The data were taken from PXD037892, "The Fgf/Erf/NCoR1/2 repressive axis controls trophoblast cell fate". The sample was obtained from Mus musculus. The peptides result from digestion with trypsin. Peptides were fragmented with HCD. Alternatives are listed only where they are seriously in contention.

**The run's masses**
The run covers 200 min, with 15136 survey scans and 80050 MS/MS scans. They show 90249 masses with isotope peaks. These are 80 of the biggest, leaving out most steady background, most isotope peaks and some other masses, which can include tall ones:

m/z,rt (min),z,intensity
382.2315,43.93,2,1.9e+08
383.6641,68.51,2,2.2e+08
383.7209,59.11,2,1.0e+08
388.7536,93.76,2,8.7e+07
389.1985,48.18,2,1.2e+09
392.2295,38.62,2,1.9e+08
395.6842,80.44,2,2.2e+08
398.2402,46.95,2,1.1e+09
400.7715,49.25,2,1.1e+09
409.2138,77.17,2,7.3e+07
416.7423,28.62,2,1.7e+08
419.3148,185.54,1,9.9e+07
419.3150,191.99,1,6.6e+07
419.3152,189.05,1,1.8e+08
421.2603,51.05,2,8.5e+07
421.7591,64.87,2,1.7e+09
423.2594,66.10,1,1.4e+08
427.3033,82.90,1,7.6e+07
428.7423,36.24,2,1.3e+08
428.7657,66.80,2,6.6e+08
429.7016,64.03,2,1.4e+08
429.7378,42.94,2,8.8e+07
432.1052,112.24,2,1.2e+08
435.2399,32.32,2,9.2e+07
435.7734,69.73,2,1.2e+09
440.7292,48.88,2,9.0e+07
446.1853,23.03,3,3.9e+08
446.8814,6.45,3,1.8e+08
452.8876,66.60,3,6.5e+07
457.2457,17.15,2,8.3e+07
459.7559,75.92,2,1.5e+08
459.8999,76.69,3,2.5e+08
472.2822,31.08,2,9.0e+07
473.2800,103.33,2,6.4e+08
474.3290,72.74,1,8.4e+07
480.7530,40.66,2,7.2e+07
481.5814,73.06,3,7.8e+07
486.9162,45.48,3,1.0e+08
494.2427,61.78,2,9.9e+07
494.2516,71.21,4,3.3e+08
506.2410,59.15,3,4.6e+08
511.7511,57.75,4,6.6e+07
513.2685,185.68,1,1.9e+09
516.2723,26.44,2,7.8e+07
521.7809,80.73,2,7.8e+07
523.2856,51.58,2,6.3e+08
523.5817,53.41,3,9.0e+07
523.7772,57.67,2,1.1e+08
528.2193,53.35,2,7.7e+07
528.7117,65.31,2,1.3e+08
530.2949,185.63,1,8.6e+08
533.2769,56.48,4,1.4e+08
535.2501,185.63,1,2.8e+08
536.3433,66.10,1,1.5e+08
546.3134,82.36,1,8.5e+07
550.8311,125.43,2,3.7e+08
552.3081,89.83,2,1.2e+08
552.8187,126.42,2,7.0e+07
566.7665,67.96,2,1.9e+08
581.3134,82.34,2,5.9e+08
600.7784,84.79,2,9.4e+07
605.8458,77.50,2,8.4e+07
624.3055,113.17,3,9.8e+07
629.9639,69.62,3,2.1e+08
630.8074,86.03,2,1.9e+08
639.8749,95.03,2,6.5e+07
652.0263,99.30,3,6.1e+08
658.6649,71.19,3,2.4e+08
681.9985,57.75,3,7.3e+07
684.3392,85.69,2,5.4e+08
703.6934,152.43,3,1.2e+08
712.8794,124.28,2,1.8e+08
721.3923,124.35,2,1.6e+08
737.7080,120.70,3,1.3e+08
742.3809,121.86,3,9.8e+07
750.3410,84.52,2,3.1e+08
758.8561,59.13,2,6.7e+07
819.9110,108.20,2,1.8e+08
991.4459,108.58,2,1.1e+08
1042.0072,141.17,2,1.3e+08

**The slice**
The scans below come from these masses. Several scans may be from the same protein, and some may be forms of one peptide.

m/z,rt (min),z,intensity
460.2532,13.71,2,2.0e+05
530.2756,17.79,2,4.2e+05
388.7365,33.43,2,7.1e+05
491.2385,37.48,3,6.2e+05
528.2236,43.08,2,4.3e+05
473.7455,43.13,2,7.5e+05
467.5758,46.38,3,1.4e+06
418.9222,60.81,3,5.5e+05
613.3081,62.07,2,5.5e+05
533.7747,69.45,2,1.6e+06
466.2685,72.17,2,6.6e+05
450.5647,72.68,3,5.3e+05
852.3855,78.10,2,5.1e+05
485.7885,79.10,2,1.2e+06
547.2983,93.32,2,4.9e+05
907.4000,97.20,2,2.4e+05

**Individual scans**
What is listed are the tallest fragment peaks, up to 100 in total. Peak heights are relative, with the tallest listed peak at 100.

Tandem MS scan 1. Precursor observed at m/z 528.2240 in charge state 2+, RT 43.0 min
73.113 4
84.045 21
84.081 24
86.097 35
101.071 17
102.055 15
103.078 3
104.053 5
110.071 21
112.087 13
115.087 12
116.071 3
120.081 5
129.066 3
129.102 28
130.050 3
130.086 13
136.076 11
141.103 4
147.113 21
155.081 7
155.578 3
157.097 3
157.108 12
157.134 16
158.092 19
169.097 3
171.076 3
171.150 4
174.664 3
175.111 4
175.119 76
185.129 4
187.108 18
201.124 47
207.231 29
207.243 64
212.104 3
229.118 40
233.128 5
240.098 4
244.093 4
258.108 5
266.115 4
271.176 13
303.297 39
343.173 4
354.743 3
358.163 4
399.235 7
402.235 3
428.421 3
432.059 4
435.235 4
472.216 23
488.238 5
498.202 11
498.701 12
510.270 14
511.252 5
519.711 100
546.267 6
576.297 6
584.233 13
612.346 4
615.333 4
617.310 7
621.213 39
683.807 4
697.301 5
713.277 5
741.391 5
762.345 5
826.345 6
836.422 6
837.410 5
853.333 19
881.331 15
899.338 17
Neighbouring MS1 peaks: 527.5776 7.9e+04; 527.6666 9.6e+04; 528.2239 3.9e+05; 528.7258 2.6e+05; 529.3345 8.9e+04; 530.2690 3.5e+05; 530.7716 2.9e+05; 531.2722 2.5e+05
Assignments:
  519.711 p-NH3++
  175.119 y1+
  621.213 b5+
  472.216 b4+
  84.045 Imm-E-H2O
  853.333 a7+
  158.092 y1-NH3+
  899.338 y7+
  881.331 b7+
  102.055 Imm-E
  584.233 y4+
  112.087 Imm-R-NH3
  157.108 y1-H2O+
  136.076 Imm-Y
  713.277 y5+
  343.173 b3+
  435.235 y3+
First choice: RGEEC(mmts)PYR, almost certain, 99%
From: Pre-mRNA-splicing factor RBM22 (Rbm22, Q8BHS3)

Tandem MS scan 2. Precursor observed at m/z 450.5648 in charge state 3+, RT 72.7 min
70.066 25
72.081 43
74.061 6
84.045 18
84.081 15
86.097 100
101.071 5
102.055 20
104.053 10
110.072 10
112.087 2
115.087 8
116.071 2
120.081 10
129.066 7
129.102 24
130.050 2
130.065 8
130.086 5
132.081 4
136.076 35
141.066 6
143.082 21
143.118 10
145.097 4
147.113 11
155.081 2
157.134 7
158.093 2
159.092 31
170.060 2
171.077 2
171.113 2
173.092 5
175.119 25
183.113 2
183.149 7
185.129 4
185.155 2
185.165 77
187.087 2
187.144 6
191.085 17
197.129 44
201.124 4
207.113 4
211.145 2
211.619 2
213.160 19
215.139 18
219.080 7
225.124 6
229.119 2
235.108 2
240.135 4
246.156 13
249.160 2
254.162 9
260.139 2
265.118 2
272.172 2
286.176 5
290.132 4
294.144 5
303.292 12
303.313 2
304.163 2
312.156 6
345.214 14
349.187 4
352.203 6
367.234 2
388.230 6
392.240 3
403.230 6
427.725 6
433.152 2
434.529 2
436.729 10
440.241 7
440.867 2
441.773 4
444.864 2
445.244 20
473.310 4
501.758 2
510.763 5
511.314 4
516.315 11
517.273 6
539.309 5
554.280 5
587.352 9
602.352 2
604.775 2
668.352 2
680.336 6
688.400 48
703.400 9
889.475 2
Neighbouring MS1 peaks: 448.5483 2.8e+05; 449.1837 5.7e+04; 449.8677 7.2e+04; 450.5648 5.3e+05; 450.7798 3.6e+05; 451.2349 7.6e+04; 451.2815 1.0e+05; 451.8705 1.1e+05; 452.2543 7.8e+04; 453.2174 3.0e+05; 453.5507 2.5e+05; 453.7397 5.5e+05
Assignments:
  86.097 Imm-L/I
  159.092 Imm-W
  70.066 Imm-P
  129.102 y1-H2O+
  445.244 y7++
  102.055 a1+
  84.045 Imm-E-H2O
  215.139 a2+
  84.081 Imm-K-NH3
  345.214 y3+
  147.113 y1+
  436.729 y7-NH3++
  104.053 Imm-M
  703.400 y6+
  312.156 b3-H2O+
  74.061 y1++
  352.203 y6++
  225.124 b2-H2O+
  510.763 y8++
  554.280 y9++
  130.086 y1-NH3+
  473.310 y4+
  602.352 y5+
  501.758 y8-H2O++
  889.475 y7+
  116.071 y2-NH3++
First choice: ELSMWTEKPTK, almost certain, 99%
From: Death-inducer obliterator 1 (Dido1, Q8C9B9)
Probably mixed in: VITALVER, 2+, precursor 450.78. Ions: y1+ 175.119, b2+ 213.160, y2+ 304.163, y3+ 403.230, y4+ 516.315, y5+ 587.352, y6+ 688.400

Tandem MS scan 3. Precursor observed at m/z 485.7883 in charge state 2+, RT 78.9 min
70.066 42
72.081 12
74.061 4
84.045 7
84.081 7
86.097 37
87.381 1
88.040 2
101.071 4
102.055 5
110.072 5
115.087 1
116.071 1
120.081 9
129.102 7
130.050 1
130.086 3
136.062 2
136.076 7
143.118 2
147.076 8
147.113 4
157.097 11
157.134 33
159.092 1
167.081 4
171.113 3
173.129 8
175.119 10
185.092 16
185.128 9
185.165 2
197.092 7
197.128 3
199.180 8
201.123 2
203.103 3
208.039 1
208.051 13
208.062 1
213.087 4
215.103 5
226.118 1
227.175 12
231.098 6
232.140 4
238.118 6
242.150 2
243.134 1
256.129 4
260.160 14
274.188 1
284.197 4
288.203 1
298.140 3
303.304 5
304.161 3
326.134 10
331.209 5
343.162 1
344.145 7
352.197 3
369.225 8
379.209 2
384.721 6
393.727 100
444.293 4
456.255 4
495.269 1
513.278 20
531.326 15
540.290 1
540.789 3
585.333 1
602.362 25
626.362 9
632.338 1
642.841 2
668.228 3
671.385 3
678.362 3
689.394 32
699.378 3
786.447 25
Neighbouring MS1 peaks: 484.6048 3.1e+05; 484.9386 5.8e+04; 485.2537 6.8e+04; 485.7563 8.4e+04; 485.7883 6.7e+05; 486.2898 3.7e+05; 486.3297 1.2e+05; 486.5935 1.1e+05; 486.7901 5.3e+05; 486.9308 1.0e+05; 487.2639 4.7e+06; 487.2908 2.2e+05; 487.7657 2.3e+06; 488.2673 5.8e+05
Assignments:
  393.727 y8++
  70.066 Imm-P
  86.097 Imm-L/I
  157.134 a2+
  689.394 y7+
  786.447 y8+
  602.362 y6+
  185.092 int PS
  531.326 y5+
  72.081 Imm-V
  157.097 int VG
  175.119 y1+
  185.128 b2+
  173.129 int SL-CO
  129.102 int VG-CO
  238.118 int PSA-H2O
  384.721 y8-H2O++
  331.209 y3+
  167.081 int PS-H2O
  232.140 y2+
  444.293 y4+
  256.129 int PSA
  671.385 y7-H2O+
  201.123 int SL
  343.162 int PSAS
  585.333 y6-NH3+
First choice: ALPSASLVGR, almost certain, 99%
From: Death-inducer obliterator 1 (Dido1, Q8C9B9)

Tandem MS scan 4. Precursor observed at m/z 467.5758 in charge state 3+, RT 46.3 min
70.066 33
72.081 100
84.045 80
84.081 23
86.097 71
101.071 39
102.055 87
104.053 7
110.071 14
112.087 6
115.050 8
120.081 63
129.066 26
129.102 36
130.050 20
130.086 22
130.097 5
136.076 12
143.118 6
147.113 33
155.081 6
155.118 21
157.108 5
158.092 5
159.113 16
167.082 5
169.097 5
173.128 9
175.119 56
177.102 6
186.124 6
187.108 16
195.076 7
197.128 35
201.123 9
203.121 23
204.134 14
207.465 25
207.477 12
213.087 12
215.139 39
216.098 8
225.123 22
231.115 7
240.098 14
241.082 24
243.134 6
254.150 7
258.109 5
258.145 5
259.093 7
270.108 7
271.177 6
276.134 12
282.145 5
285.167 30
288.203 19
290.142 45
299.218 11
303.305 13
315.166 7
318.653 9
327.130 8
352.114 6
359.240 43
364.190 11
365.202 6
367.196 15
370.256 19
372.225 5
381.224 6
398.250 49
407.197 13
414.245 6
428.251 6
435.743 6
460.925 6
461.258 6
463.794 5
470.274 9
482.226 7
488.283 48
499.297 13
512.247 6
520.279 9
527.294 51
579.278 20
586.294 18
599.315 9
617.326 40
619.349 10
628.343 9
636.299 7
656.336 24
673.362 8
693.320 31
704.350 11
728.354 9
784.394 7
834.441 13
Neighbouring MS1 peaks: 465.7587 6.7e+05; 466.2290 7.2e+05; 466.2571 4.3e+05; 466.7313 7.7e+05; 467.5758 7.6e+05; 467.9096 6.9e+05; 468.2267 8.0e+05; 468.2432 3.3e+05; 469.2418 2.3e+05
Assignments:
  102.055 Imm-E
  84.045 Imm-E-H2O
  86.097 Imm-L/I
  175.119 y1+
  527.294 b4+
  398.250 b3+
  488.283 y4+
  359.240 y3+
  617.326 y5+
  101.071 Imm-Q
  285.167 b2+
  656.336 b5+
  288.203 y2+
  370.256 a3+
  499.297 a4+
  364.190 y6-H2O++
  628.343 a5+
  728.354 y6-NH3+
  470.274 y4-H2O+
  599.315 y5-H2O+
  784.394 b6+
  112.087 Imm-R-NH3
  271.177 y2-NH3+
  381.224 b3-NH3+
  158.092 y1-NH3+
  157.108 y1-H2O+
First choice: RQLEEQEEALR, almost certain, 99%
From: Death-inducer obliterator 1 (Dido1, Q8C9B9)

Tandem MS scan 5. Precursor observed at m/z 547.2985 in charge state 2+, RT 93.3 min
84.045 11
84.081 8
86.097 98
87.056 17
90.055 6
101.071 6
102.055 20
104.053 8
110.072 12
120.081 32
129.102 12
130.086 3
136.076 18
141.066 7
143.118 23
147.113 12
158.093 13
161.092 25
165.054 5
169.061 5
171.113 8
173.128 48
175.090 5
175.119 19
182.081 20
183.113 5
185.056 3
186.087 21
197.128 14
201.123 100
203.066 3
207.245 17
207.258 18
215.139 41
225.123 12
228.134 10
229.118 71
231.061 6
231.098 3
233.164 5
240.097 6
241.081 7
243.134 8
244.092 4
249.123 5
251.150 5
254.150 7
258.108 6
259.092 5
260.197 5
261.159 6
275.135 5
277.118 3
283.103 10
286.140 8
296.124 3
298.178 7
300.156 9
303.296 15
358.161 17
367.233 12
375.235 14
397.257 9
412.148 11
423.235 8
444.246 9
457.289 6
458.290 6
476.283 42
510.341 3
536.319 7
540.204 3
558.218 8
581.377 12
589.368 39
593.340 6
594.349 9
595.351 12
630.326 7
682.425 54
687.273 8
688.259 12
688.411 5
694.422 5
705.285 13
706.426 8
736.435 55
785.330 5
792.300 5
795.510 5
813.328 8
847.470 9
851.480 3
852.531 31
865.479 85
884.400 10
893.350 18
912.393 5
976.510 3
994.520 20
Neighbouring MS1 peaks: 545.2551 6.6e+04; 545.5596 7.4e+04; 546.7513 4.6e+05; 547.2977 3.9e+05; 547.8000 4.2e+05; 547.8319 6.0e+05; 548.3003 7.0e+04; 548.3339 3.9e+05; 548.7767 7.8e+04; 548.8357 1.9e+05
Assignments:
  201.123 a2+
  86.097 Imm-L/I
  865.479 y7+
  229.118 b2+
  736.435 y6+
  476.283 y4+
  215.139 int LT
  589.368 y5+
  120.081 Imm-F
  994.520 y8+
  102.055 Imm-E
  175.119 y1+
  358.161 b3+
  375.235 y3+
  197.128 int LT-H2O
  158.093 y1-NH3+
  84.045 Imm-E-H2O
  847.470 y7-H2O+
  241.081 int EE-H2O
  261.159 int FL
  259.092 int EE
  249.123 int EF-CO
  233.164 int FL-CO
  976.510 y8-H2O+
  231.098 int EE-CO
  277.118 int EF
First choice: VEEFLTTVR, almost certain, 99%
From: Death-inducer obliterator 1 (Dido1, Q8C9B9)
Probably mixed in: ELGITALHIK, 2+, precursor 547.83. Ions: y1+ 147.113, b2+ 243.134, y2+ 260.197, b3+ 300.156, y3+ 397.257, y4+ 510.341, y5+ 581.377, y6+ 682.425, y7+ 795.510, y8+ 852.531

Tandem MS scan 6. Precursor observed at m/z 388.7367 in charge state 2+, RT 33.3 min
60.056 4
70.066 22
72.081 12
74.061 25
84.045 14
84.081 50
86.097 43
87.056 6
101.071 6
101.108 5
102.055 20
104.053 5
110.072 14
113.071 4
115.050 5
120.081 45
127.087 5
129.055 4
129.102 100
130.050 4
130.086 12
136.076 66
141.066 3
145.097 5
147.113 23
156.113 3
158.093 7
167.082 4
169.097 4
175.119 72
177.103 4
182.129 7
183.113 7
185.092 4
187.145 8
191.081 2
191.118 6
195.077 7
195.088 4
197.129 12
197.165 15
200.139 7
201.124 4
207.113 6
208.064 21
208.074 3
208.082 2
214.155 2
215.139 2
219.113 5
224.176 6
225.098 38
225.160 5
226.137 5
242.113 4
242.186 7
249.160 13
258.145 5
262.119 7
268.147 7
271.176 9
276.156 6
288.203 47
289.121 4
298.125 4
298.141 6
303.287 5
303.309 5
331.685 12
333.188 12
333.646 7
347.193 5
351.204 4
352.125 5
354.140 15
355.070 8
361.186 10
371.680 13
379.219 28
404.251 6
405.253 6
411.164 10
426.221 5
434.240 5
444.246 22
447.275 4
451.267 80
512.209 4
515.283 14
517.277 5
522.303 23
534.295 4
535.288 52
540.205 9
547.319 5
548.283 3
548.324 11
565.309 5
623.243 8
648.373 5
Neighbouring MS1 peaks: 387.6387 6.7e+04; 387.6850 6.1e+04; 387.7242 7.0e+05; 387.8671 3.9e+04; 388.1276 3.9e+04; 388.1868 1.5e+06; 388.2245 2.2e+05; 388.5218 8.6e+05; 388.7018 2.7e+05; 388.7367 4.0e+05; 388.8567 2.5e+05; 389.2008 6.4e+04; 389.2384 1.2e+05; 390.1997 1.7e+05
Assignments:
  129.102 y1-H2O+
  535.288 y5+
  84.081 Imm-K-NH3
  120.081 Imm-F
  86.097 Imm-L/I
  147.113 y1+
  70.066 Imm-P
  130.086 y1-NH3+
  242.186 b2+
  268.147 y5++
  224.176 b2-H2O+
  225.160 b2-NH3+
  517.277 y5-H2O+
  648.373 y6+
  101.108 a1+
  351.204 y3+
First choice: KLPSGFK, highly likely, 85% or other, less likely, 15%
From: Death-inducer obliterator 1 (Dido1, Q8C9B9)

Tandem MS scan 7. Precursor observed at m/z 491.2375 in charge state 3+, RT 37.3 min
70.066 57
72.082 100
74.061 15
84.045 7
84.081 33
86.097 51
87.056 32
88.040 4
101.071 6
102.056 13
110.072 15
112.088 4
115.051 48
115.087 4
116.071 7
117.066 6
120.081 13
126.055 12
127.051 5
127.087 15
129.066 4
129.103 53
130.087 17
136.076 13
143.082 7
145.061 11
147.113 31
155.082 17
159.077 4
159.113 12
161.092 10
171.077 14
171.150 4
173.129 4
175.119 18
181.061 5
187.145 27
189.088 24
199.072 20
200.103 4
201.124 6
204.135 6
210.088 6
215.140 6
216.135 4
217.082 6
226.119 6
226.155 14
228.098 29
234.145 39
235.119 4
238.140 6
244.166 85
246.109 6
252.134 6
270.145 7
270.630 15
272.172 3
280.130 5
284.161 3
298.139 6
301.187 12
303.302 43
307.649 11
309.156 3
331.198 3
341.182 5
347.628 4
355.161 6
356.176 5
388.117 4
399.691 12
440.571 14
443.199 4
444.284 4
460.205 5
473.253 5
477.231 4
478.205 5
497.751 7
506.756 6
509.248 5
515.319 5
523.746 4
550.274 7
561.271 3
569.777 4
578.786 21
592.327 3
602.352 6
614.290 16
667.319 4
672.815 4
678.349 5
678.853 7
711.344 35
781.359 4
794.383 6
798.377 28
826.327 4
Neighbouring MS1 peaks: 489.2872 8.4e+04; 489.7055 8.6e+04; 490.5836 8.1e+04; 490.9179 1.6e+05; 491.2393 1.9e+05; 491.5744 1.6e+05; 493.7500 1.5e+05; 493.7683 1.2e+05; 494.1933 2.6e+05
Assignments:
  72.082 Imm-V
  70.066 Imm-P
  129.103 y1-H2O+
  86.097 Imm-L/I
  234.145 y2+
  711.344 y6+
  84.081 Imm-K-NH3
  147.113 y1+
  228.098 int GST-H2O
  798.377 y7+
  187.145 int TL-CO
  189.088 a2+
  578.786 y11++
  199.072 b2-H2O+
  130.087 y1-NH3+
  614.290 y5+
  110.072 Imm-H
  74.061 y1++
  102.056 a1+
  399.691 y7++
  307.649 y5++
  145.061 int GS
  497.751 y9-H2O++
  84.045 Imm-E-H2O
  550.274 y10++
  355.161 b4-H2O+
  246.109 int GST
  201.124 int LS
  506.756 y9++
  298.139 b3-H2O+
  101.071 Imm-Q
  215.140 int TL
  217.082 b2+
  117.066 int GS-CO
  460.205 b5+
  356.176 y6++
  478.205 int PHQD
  127.051 int GS-H2O
  235.119 int PH
  173.129 int LS-CO
  569.777 y11-H2O++
  216.135 y2-H2O+
  477.231 y4+
  88.040 Imm-D
First choice: ESVGSTLSPHQDSK, almost certain, 99%
From: Death-inducer obliterator 1 (Dido1, Q8C9B9)

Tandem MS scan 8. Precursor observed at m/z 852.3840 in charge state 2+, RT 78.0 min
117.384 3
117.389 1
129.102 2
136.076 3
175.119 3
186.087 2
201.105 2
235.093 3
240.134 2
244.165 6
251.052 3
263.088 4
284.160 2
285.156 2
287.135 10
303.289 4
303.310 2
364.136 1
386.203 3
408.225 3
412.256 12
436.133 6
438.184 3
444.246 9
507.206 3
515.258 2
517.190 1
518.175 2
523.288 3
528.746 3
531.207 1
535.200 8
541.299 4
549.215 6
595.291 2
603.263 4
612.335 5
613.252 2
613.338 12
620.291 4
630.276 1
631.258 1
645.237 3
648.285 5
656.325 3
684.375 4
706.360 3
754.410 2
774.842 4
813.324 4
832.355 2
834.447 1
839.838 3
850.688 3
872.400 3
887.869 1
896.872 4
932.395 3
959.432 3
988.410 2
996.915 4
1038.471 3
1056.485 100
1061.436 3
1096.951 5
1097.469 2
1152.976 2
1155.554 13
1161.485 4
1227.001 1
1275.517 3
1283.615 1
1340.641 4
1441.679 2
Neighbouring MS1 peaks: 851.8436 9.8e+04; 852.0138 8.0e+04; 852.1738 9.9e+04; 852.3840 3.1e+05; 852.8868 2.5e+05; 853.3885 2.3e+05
Assignments:
  1056.485 y10+
  1155.554 y11+
  412.256 y4+
  287.135 int TGQ
  436.133 int C(mmts)TGQ
  244.165 y2+
  549.215 b5+
  648.285 b6+
  541.299 y5+
  1340.641 y13+
  620.291 a6+
  263.088 b2+
  1038.471 y10-H2O+
  523.288 y5-H2O+
  872.400 y8+
  235.093 a2+
  528.746 y10++
  959.432 y9+
  656.325 y6+
  386.203 int TGQV
  251.052 int C(mmts)T
  645.237 int PSSEDE
  1441.679 y14+
  186.087 int GQ
  284.160 int VPS
  129.102 y1-H2O+
  285.156 int GQV
  531.207 b5-H2O+
  364.136 b3+
  631.258 b6-NH3+
  1283.615 y12+
  630.276 b6-H2O+
First choice: IC(mmts)TGQVPSSEDEPAPK, almost certain, 99%
From: Death-inducer obliterator 1 (Dido1, Q8C9B9)

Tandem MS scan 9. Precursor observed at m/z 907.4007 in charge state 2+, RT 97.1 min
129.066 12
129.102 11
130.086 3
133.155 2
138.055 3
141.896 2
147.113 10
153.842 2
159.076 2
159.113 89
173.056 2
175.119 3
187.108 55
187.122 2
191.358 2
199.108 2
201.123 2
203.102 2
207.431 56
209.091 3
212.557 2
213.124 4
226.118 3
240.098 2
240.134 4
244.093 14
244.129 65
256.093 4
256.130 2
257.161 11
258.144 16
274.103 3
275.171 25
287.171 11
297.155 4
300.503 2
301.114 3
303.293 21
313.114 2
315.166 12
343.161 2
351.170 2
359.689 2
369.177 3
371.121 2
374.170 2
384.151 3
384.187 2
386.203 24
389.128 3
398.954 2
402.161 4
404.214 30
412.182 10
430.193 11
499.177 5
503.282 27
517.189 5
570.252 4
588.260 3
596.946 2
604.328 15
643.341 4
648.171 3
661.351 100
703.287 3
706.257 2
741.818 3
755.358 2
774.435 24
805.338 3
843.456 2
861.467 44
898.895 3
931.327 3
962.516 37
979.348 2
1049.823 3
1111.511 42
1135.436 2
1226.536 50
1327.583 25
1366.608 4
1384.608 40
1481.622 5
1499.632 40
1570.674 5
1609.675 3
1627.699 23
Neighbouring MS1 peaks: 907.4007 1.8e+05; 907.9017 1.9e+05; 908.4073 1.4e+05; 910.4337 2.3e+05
Assignments:
  661.351 y6+
  159.113 a2+
  244.129 b3+
  187.108 b2+
  1226.536 y11+
  861.467 y8+
  1111.511 y10+
  1384.608 y13+
  1499.632 y14+
  962.516 y9+
  404.214 y3+
  503.282 y4+
  275.171 y2+
  1327.583 y12+
  774.435 y7+
  386.203 y3-H2O+
  1627.699 y16+
  258.144 y2-NH3+
  604.328 y5+
  244.093 int GAD
  129.066 int GA
  315.166 b4+
  430.193 b5+
  129.102 y1-H2O+
  257.161 y2-H2O+
  287.171 a4+
  147.113 y1+
  412.182 b5-H2O+
  1481.622 y14-H2O+
  1570.674 y15+
  297.155 b4-H2O+
  570.252 b7-H2O+
  256.093 int DGT-H2O
  643.341 y6-H2O+
  1366.608 y13-H2O+
  130.086 y1-NH3+
  805.338 y16-H2O++
  898.895 p-NH3++
  703.287 b8+
  301.114 int GADG
  1609.675 y16-H2O+
  389.128 int DGTD
  274.103 int DGT
  226.118 b3-H2O+
  588.260 b7+
  1135.436 b12-H2O+
  173.056 int DG
  843.456 y8-H2O+
  343.161 int VGAD
  201.123 int SI
  159.076 int GT
First choice: SVGADGTDC(mmts)TSIGTVEQK, almost certain, 99%
From: Death-inducer obliterator 1 (Dido1, Q8C9B9)

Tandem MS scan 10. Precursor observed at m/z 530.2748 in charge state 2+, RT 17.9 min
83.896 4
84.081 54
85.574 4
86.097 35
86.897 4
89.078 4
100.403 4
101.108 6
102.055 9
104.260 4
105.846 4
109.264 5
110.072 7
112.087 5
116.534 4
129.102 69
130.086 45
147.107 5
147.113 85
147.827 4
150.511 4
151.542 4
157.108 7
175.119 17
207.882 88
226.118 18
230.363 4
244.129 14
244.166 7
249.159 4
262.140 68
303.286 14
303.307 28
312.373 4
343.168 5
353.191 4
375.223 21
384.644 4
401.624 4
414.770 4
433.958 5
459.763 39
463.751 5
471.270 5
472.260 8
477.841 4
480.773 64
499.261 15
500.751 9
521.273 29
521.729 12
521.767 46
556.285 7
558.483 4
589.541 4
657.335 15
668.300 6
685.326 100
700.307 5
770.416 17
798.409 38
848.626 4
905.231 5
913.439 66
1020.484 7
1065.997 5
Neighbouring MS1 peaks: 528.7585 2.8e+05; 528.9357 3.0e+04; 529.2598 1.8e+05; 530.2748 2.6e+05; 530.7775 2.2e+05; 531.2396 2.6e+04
Assignments:
  685.326 b7+
  147.113 y1+
  129.102 y1-H2O+
  262.140 y2+
  913.439 b9+
  84.081 Imm-K-NH3
  521.767 p-NH3++
  130.086 y1-NH3+
  798.409 b8+
  86.097 Imm-L/I
  521.273 p-H2O++
  375.223 y3+
  770.416 a8+
  499.261 b5+
  657.335 a7+
  244.129 y2-H2O+
  102.055 Imm-E
  556.285 b6+
  668.300 b7-NH3+
  101.108 Imm-K
  112.087 Imm-R-NH3
  343.168 b7++
  471.270 a5+
First choice: RPSSAGELDK, almost certain, 99%
From: Death-inducer obliterator 1 (Dido1, Q8C9B9)

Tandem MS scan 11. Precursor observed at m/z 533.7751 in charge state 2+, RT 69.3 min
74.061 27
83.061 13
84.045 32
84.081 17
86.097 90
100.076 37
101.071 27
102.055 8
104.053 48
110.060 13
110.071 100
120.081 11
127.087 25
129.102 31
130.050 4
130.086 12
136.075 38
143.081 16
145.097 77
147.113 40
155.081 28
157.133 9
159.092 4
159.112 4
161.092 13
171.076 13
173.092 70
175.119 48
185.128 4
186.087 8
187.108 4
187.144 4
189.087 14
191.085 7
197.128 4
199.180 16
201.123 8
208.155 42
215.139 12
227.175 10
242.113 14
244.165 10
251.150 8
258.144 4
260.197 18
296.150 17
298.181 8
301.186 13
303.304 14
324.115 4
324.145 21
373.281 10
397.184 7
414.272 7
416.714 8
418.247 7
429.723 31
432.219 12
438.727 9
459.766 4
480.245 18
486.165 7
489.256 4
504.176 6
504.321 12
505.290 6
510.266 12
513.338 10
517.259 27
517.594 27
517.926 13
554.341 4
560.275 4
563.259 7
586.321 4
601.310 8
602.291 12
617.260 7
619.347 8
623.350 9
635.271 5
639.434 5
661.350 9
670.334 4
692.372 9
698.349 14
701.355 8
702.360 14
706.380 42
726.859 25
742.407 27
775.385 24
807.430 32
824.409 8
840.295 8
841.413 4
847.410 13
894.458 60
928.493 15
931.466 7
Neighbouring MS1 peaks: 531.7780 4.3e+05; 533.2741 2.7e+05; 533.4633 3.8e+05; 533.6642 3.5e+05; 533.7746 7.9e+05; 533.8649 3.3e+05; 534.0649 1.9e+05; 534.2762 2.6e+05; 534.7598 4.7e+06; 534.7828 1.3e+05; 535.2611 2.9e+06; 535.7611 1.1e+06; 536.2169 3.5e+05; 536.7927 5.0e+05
Assignments:
  86.097 Imm-L/I
  145.097 a2+
  173.092 b2+
  894.458 y8+
  104.053 Imm-M
  706.380 y6+
  147.113 y1+
  807.430 y7+
  129.102 y1-H2O+
  155.081 b2-H2O+
  74.061 Imm-T
  260.197 y2+
  84.081 Imm-K-NH3
  242.113 b3-H2O+
  504.321 y4+
  130.086 y1-NH3+
  373.281 y3+
  438.727 y8-H2O++
  619.347 y5+
  489.256 y9-H2O++
First choice: ATSTSDMLLK, almost certain, 99%
From: Pre-mRNA-splicing factor RBM22 (Rbm22, Q8BHS3)

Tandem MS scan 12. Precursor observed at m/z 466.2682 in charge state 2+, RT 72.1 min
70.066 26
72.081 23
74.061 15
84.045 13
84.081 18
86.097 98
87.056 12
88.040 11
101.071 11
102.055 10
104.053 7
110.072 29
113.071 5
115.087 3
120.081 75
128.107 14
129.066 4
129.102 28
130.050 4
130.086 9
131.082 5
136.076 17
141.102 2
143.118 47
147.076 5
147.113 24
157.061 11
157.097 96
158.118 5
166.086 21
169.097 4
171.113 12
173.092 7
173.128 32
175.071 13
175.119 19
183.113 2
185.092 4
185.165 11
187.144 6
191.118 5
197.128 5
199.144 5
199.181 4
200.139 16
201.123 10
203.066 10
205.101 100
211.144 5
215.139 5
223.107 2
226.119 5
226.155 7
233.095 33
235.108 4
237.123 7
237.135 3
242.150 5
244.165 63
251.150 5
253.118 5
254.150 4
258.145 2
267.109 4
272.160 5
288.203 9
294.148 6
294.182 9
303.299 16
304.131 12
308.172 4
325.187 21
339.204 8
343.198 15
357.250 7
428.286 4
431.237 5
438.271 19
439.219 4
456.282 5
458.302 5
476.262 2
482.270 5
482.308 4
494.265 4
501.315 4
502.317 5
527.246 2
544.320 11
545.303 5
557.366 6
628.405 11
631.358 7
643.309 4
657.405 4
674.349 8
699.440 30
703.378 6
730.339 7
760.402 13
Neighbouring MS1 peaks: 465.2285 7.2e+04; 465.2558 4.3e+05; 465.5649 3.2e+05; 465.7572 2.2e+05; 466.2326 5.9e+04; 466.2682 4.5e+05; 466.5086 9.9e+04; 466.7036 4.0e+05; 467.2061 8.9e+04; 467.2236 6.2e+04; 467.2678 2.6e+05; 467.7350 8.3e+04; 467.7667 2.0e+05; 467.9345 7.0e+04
Assignments:
  205.101 a2+
  86.097 Imm-L/I
  244.165 y2+
  233.095 b2+
  699.440 y7+
  129.102 y1-H2O+
  70.066 Imm-P
  147.113 y1+
  72.081 Imm-V
  84.081 Imm-K-NH3
  343.198 int AAVT
  74.061 a1+
  304.131 b3+
  628.405 y6+
  130.086 y1-NH3+
  226.155 y2-H2O+
  104.053 Imm-M
  357.250 y3+
  557.366 y5+
  272.160 int AVT
  242.150 int AAV
  254.150 int AVT-H2O
First choice: TMAAVTIPK, almost certain, 99%
From: Death-inducer obliterator 1 (Dido1, Q8C9B9)

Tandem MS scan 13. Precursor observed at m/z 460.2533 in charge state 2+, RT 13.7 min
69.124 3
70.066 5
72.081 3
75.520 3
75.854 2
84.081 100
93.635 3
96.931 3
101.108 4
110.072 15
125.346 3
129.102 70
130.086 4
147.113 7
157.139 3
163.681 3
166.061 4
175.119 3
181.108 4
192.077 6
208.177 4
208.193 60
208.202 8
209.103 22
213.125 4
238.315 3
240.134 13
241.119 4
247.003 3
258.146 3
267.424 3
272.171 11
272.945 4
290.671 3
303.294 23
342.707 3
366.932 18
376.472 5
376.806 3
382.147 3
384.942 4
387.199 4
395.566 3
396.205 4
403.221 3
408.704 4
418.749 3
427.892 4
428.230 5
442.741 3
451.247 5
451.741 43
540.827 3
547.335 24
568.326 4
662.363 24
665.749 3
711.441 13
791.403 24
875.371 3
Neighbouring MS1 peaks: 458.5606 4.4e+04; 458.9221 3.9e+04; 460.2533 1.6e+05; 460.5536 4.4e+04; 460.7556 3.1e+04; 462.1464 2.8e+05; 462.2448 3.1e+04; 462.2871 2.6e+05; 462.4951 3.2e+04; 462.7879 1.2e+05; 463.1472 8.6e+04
Assignments:
  84.081 Imm-K-NH3
  451.741 p-NH3++
  547.335 y4+
  662.363 y5+
  791.403 y6+
  240.134 b2-H2O+
  272.171 y2+
  451.247 p-H2O++
  70.066 Imm-P
  387.199 y6-H2O++
  241.119 b2-NH3+
  101.108 a1+
  396.205 y6++
  258.146 b2+
  175.119 y1+
First choice: KEDFKPR, highly likely, 95%
From: Death-inducer obliterator 1 (Dido1, Q8C9B9)

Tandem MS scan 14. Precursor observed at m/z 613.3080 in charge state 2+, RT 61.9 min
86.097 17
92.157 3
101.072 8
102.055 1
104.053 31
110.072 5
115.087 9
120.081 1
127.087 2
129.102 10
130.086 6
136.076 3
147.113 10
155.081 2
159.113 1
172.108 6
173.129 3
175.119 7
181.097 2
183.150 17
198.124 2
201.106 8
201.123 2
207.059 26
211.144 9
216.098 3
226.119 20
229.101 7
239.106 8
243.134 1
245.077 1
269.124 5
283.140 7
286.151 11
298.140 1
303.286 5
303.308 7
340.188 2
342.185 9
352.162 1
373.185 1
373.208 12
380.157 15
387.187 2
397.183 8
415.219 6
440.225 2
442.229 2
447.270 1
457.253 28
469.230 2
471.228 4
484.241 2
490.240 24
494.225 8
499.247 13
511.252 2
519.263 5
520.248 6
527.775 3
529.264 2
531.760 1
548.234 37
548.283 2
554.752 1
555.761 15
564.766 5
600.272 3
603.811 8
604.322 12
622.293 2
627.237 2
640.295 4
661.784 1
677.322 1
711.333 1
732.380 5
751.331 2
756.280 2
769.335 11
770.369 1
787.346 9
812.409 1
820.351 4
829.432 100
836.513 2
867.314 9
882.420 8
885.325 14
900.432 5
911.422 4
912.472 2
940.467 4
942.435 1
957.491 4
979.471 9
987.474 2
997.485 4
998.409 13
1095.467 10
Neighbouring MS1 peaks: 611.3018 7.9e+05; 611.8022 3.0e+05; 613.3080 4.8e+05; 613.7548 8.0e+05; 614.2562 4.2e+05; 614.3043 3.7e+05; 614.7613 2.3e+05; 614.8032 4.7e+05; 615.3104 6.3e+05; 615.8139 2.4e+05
Assignments:
  829.432 y7+
  457.253 y4+
  380.157 b5-NH3+
  604.322 y5+
  286.151 y2-NH3+
  397.183 b5+
  101.072 Imm-Q
  283.140 int GPQ
  175.119 y1+
  415.219 y7++
  519.263 y9-NH3++
  269.124 b4+
  732.380 y6+
  940.467 y8-NH3+
  957.491 y8+
  527.775 y9++
  440.225 y4-NH3+
  622.293 b7+
  373.185 int PQF
  812.409 y7-NH3+
  120.081 Imm-F
First choice: GGGPQPQFPGQR, almost certain, 99%
From: Death-inducer obliterator 1 (Dido1, Q8C9B9)

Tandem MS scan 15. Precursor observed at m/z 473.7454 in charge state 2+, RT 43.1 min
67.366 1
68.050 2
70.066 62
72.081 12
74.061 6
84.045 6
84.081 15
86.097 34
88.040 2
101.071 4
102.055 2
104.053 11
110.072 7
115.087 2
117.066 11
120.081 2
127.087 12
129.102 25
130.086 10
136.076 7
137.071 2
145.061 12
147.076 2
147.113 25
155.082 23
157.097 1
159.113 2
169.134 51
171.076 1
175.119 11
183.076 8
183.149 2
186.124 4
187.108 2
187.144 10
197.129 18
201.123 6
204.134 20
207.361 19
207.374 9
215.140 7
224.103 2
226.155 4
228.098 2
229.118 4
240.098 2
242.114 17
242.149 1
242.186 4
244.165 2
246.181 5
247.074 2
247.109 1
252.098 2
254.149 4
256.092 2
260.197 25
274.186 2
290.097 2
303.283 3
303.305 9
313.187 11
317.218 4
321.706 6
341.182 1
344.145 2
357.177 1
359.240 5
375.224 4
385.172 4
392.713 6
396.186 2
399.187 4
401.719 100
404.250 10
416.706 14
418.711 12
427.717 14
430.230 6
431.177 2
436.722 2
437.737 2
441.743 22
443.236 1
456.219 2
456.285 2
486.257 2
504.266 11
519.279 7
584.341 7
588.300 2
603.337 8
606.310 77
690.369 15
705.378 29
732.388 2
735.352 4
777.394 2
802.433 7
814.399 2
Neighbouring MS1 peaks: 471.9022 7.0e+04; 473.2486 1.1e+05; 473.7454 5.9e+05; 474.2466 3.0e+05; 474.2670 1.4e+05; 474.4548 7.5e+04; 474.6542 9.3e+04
Assignments:
  401.719 y8++
  606.310 y6+
  70.066 Imm-P
  169.134 int PV-CO
  86.097 Imm-L/I
  705.378 y7+
  129.102 y1-H2O+
  147.113 y1+
  155.082 int GP
  204.134 y2+
  197.129 int PV
  242.114 b3+
  84.081 Imm-K-NH3
  72.081 Imm-V
  145.061 b2+
  127.087 int GP-CO
  117.066 a2+
  313.187 a4+
  130.086 y1-NH3+
  404.250 y4+
  802.433 y8+
  519.279 y5+
  430.230 y9++
  201.123 int SL
  392.713 y8-H2O++
  399.187 int PVSD
  317.218 y3+
  254.149 int GPV
  186.124 y2-H2O+
  290.097 int SDS
  187.108 y2-NH3+
  588.300 y6-H2O+
  224.103 b3-H2O+
  88.040 Imm-D
  341.182 b4+
First choice: SGPVSDSLGK, almost certain, 99%
From: Death-inducer obliterator 1 (Dido1, Q8C9B9)

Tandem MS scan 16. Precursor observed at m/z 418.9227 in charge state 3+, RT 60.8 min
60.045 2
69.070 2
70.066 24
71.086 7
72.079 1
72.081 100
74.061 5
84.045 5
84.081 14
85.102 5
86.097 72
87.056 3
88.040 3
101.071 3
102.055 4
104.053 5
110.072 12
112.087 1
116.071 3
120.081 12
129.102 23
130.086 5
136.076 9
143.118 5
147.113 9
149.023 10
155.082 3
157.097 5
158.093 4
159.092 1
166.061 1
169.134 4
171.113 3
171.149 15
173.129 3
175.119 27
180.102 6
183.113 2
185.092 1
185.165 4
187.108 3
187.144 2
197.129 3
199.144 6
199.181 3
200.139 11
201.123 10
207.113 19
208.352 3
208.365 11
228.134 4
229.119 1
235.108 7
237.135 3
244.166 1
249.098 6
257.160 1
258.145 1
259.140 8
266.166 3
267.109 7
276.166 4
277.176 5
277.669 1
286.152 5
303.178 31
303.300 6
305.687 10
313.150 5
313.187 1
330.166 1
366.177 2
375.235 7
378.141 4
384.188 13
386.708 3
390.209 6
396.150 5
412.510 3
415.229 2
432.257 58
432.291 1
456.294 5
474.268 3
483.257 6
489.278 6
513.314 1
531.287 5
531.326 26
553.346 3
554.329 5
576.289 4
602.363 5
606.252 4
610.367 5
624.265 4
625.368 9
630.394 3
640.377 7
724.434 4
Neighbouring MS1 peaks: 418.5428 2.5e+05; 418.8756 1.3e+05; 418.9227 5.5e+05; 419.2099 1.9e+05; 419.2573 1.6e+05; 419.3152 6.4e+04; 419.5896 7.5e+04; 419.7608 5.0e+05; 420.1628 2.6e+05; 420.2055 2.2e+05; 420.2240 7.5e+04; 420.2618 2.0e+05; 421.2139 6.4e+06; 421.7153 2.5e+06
Assignments:
  72.081 Imm-V
  86.097 Imm-L/I
  432.257 y4+
  175.119 y1+
  531.326 y5+
  70.066 Imm-P
  129.102 int VG-CO
  171.149 int VV-CO
  84.081 Imm-K-NH3
  384.188 int PGSAA
  201.123 int VT
  625.368 b7+
  259.140 y2-NH3+
  375.235 y3+
  483.257 int PGSAAV
  199.144 int VV
  157.097 int VG
  554.329 b6+
  143.118 int AV-CO
  74.061 Imm-T
  313.150 int PGSA
  276.166 y2+
  724.434 b8+
  158.093 y1-NH3+
  171.113 int AV
  630.394 y6+
  266.166 y5++
  155.082 int PG
  173.129 int VT-CO
  183.113 int VT-H2O
  60.045 Imm-S
  415.229 y4-NH3+
  112.087 Imm-R-NH3
  258.145 int GVT
  513.314 y5-H2O+
  313.187 b7++
  257.160 y5-H2O++
  277.669 b6++
First choice: KLPGSAAVVGVTR, almost certain, 99%
From: Death-inducer obliterator 1 (Dido1, Q8C9B9)

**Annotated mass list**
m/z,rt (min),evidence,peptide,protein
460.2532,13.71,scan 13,KEDFKPR,Dido1
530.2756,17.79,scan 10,RPSSAGELDK,Dido1
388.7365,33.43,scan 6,KLPSGFK,Dido1
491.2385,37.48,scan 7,ESVGSTLSPHQDSK,Dido1
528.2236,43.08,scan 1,RGEEC(mmts)PYR,Rbm22
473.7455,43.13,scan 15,SGPVSDSLGK,Dido1
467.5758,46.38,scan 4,RQLEEQEEALR,Dido1
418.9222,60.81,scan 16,KLPGSAAVVGVTR,Dido1
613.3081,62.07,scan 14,GGGPQPQFPGQR,Dido1
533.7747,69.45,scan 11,ATSTSDMLLK,Rbm22
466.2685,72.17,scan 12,TMAAVTIPK,Dido1
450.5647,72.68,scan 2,ELSMWTEKPTK,Dido1
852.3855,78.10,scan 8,IC(mmts)TGQVPSSEDEPAPK,Dido1
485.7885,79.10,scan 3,ALPSASLVGR,Dido1
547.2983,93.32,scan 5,VEEFLTTVR,Dido1
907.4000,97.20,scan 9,SVGADGTDC(mmts)TSIGTVEQK,Dido1

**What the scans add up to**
- Scans 1 and 11: 2 peptides of Pre-mRNA-splicing factor RBM22 (Rbm22, Q8BHS3). These scans cover residues 140-149 and 175-182 of its 420 residues.
- Scans 2, 3, 4, 5, 6, 7, 8, 9, 10, 12, 13, 14, 15 and 16: 14 peptides of Death-inducer obliterator 1 (Dido1, Q8C9B9). These scans cover residues 72-80, 121-130, 339-356, 540-548, 550-559, 586-592, 624-636, 763-773, 852-867, 877-883, 1196-1205, 1329-1342, 1483-1493 and 1755-1766 of its 2256 residues.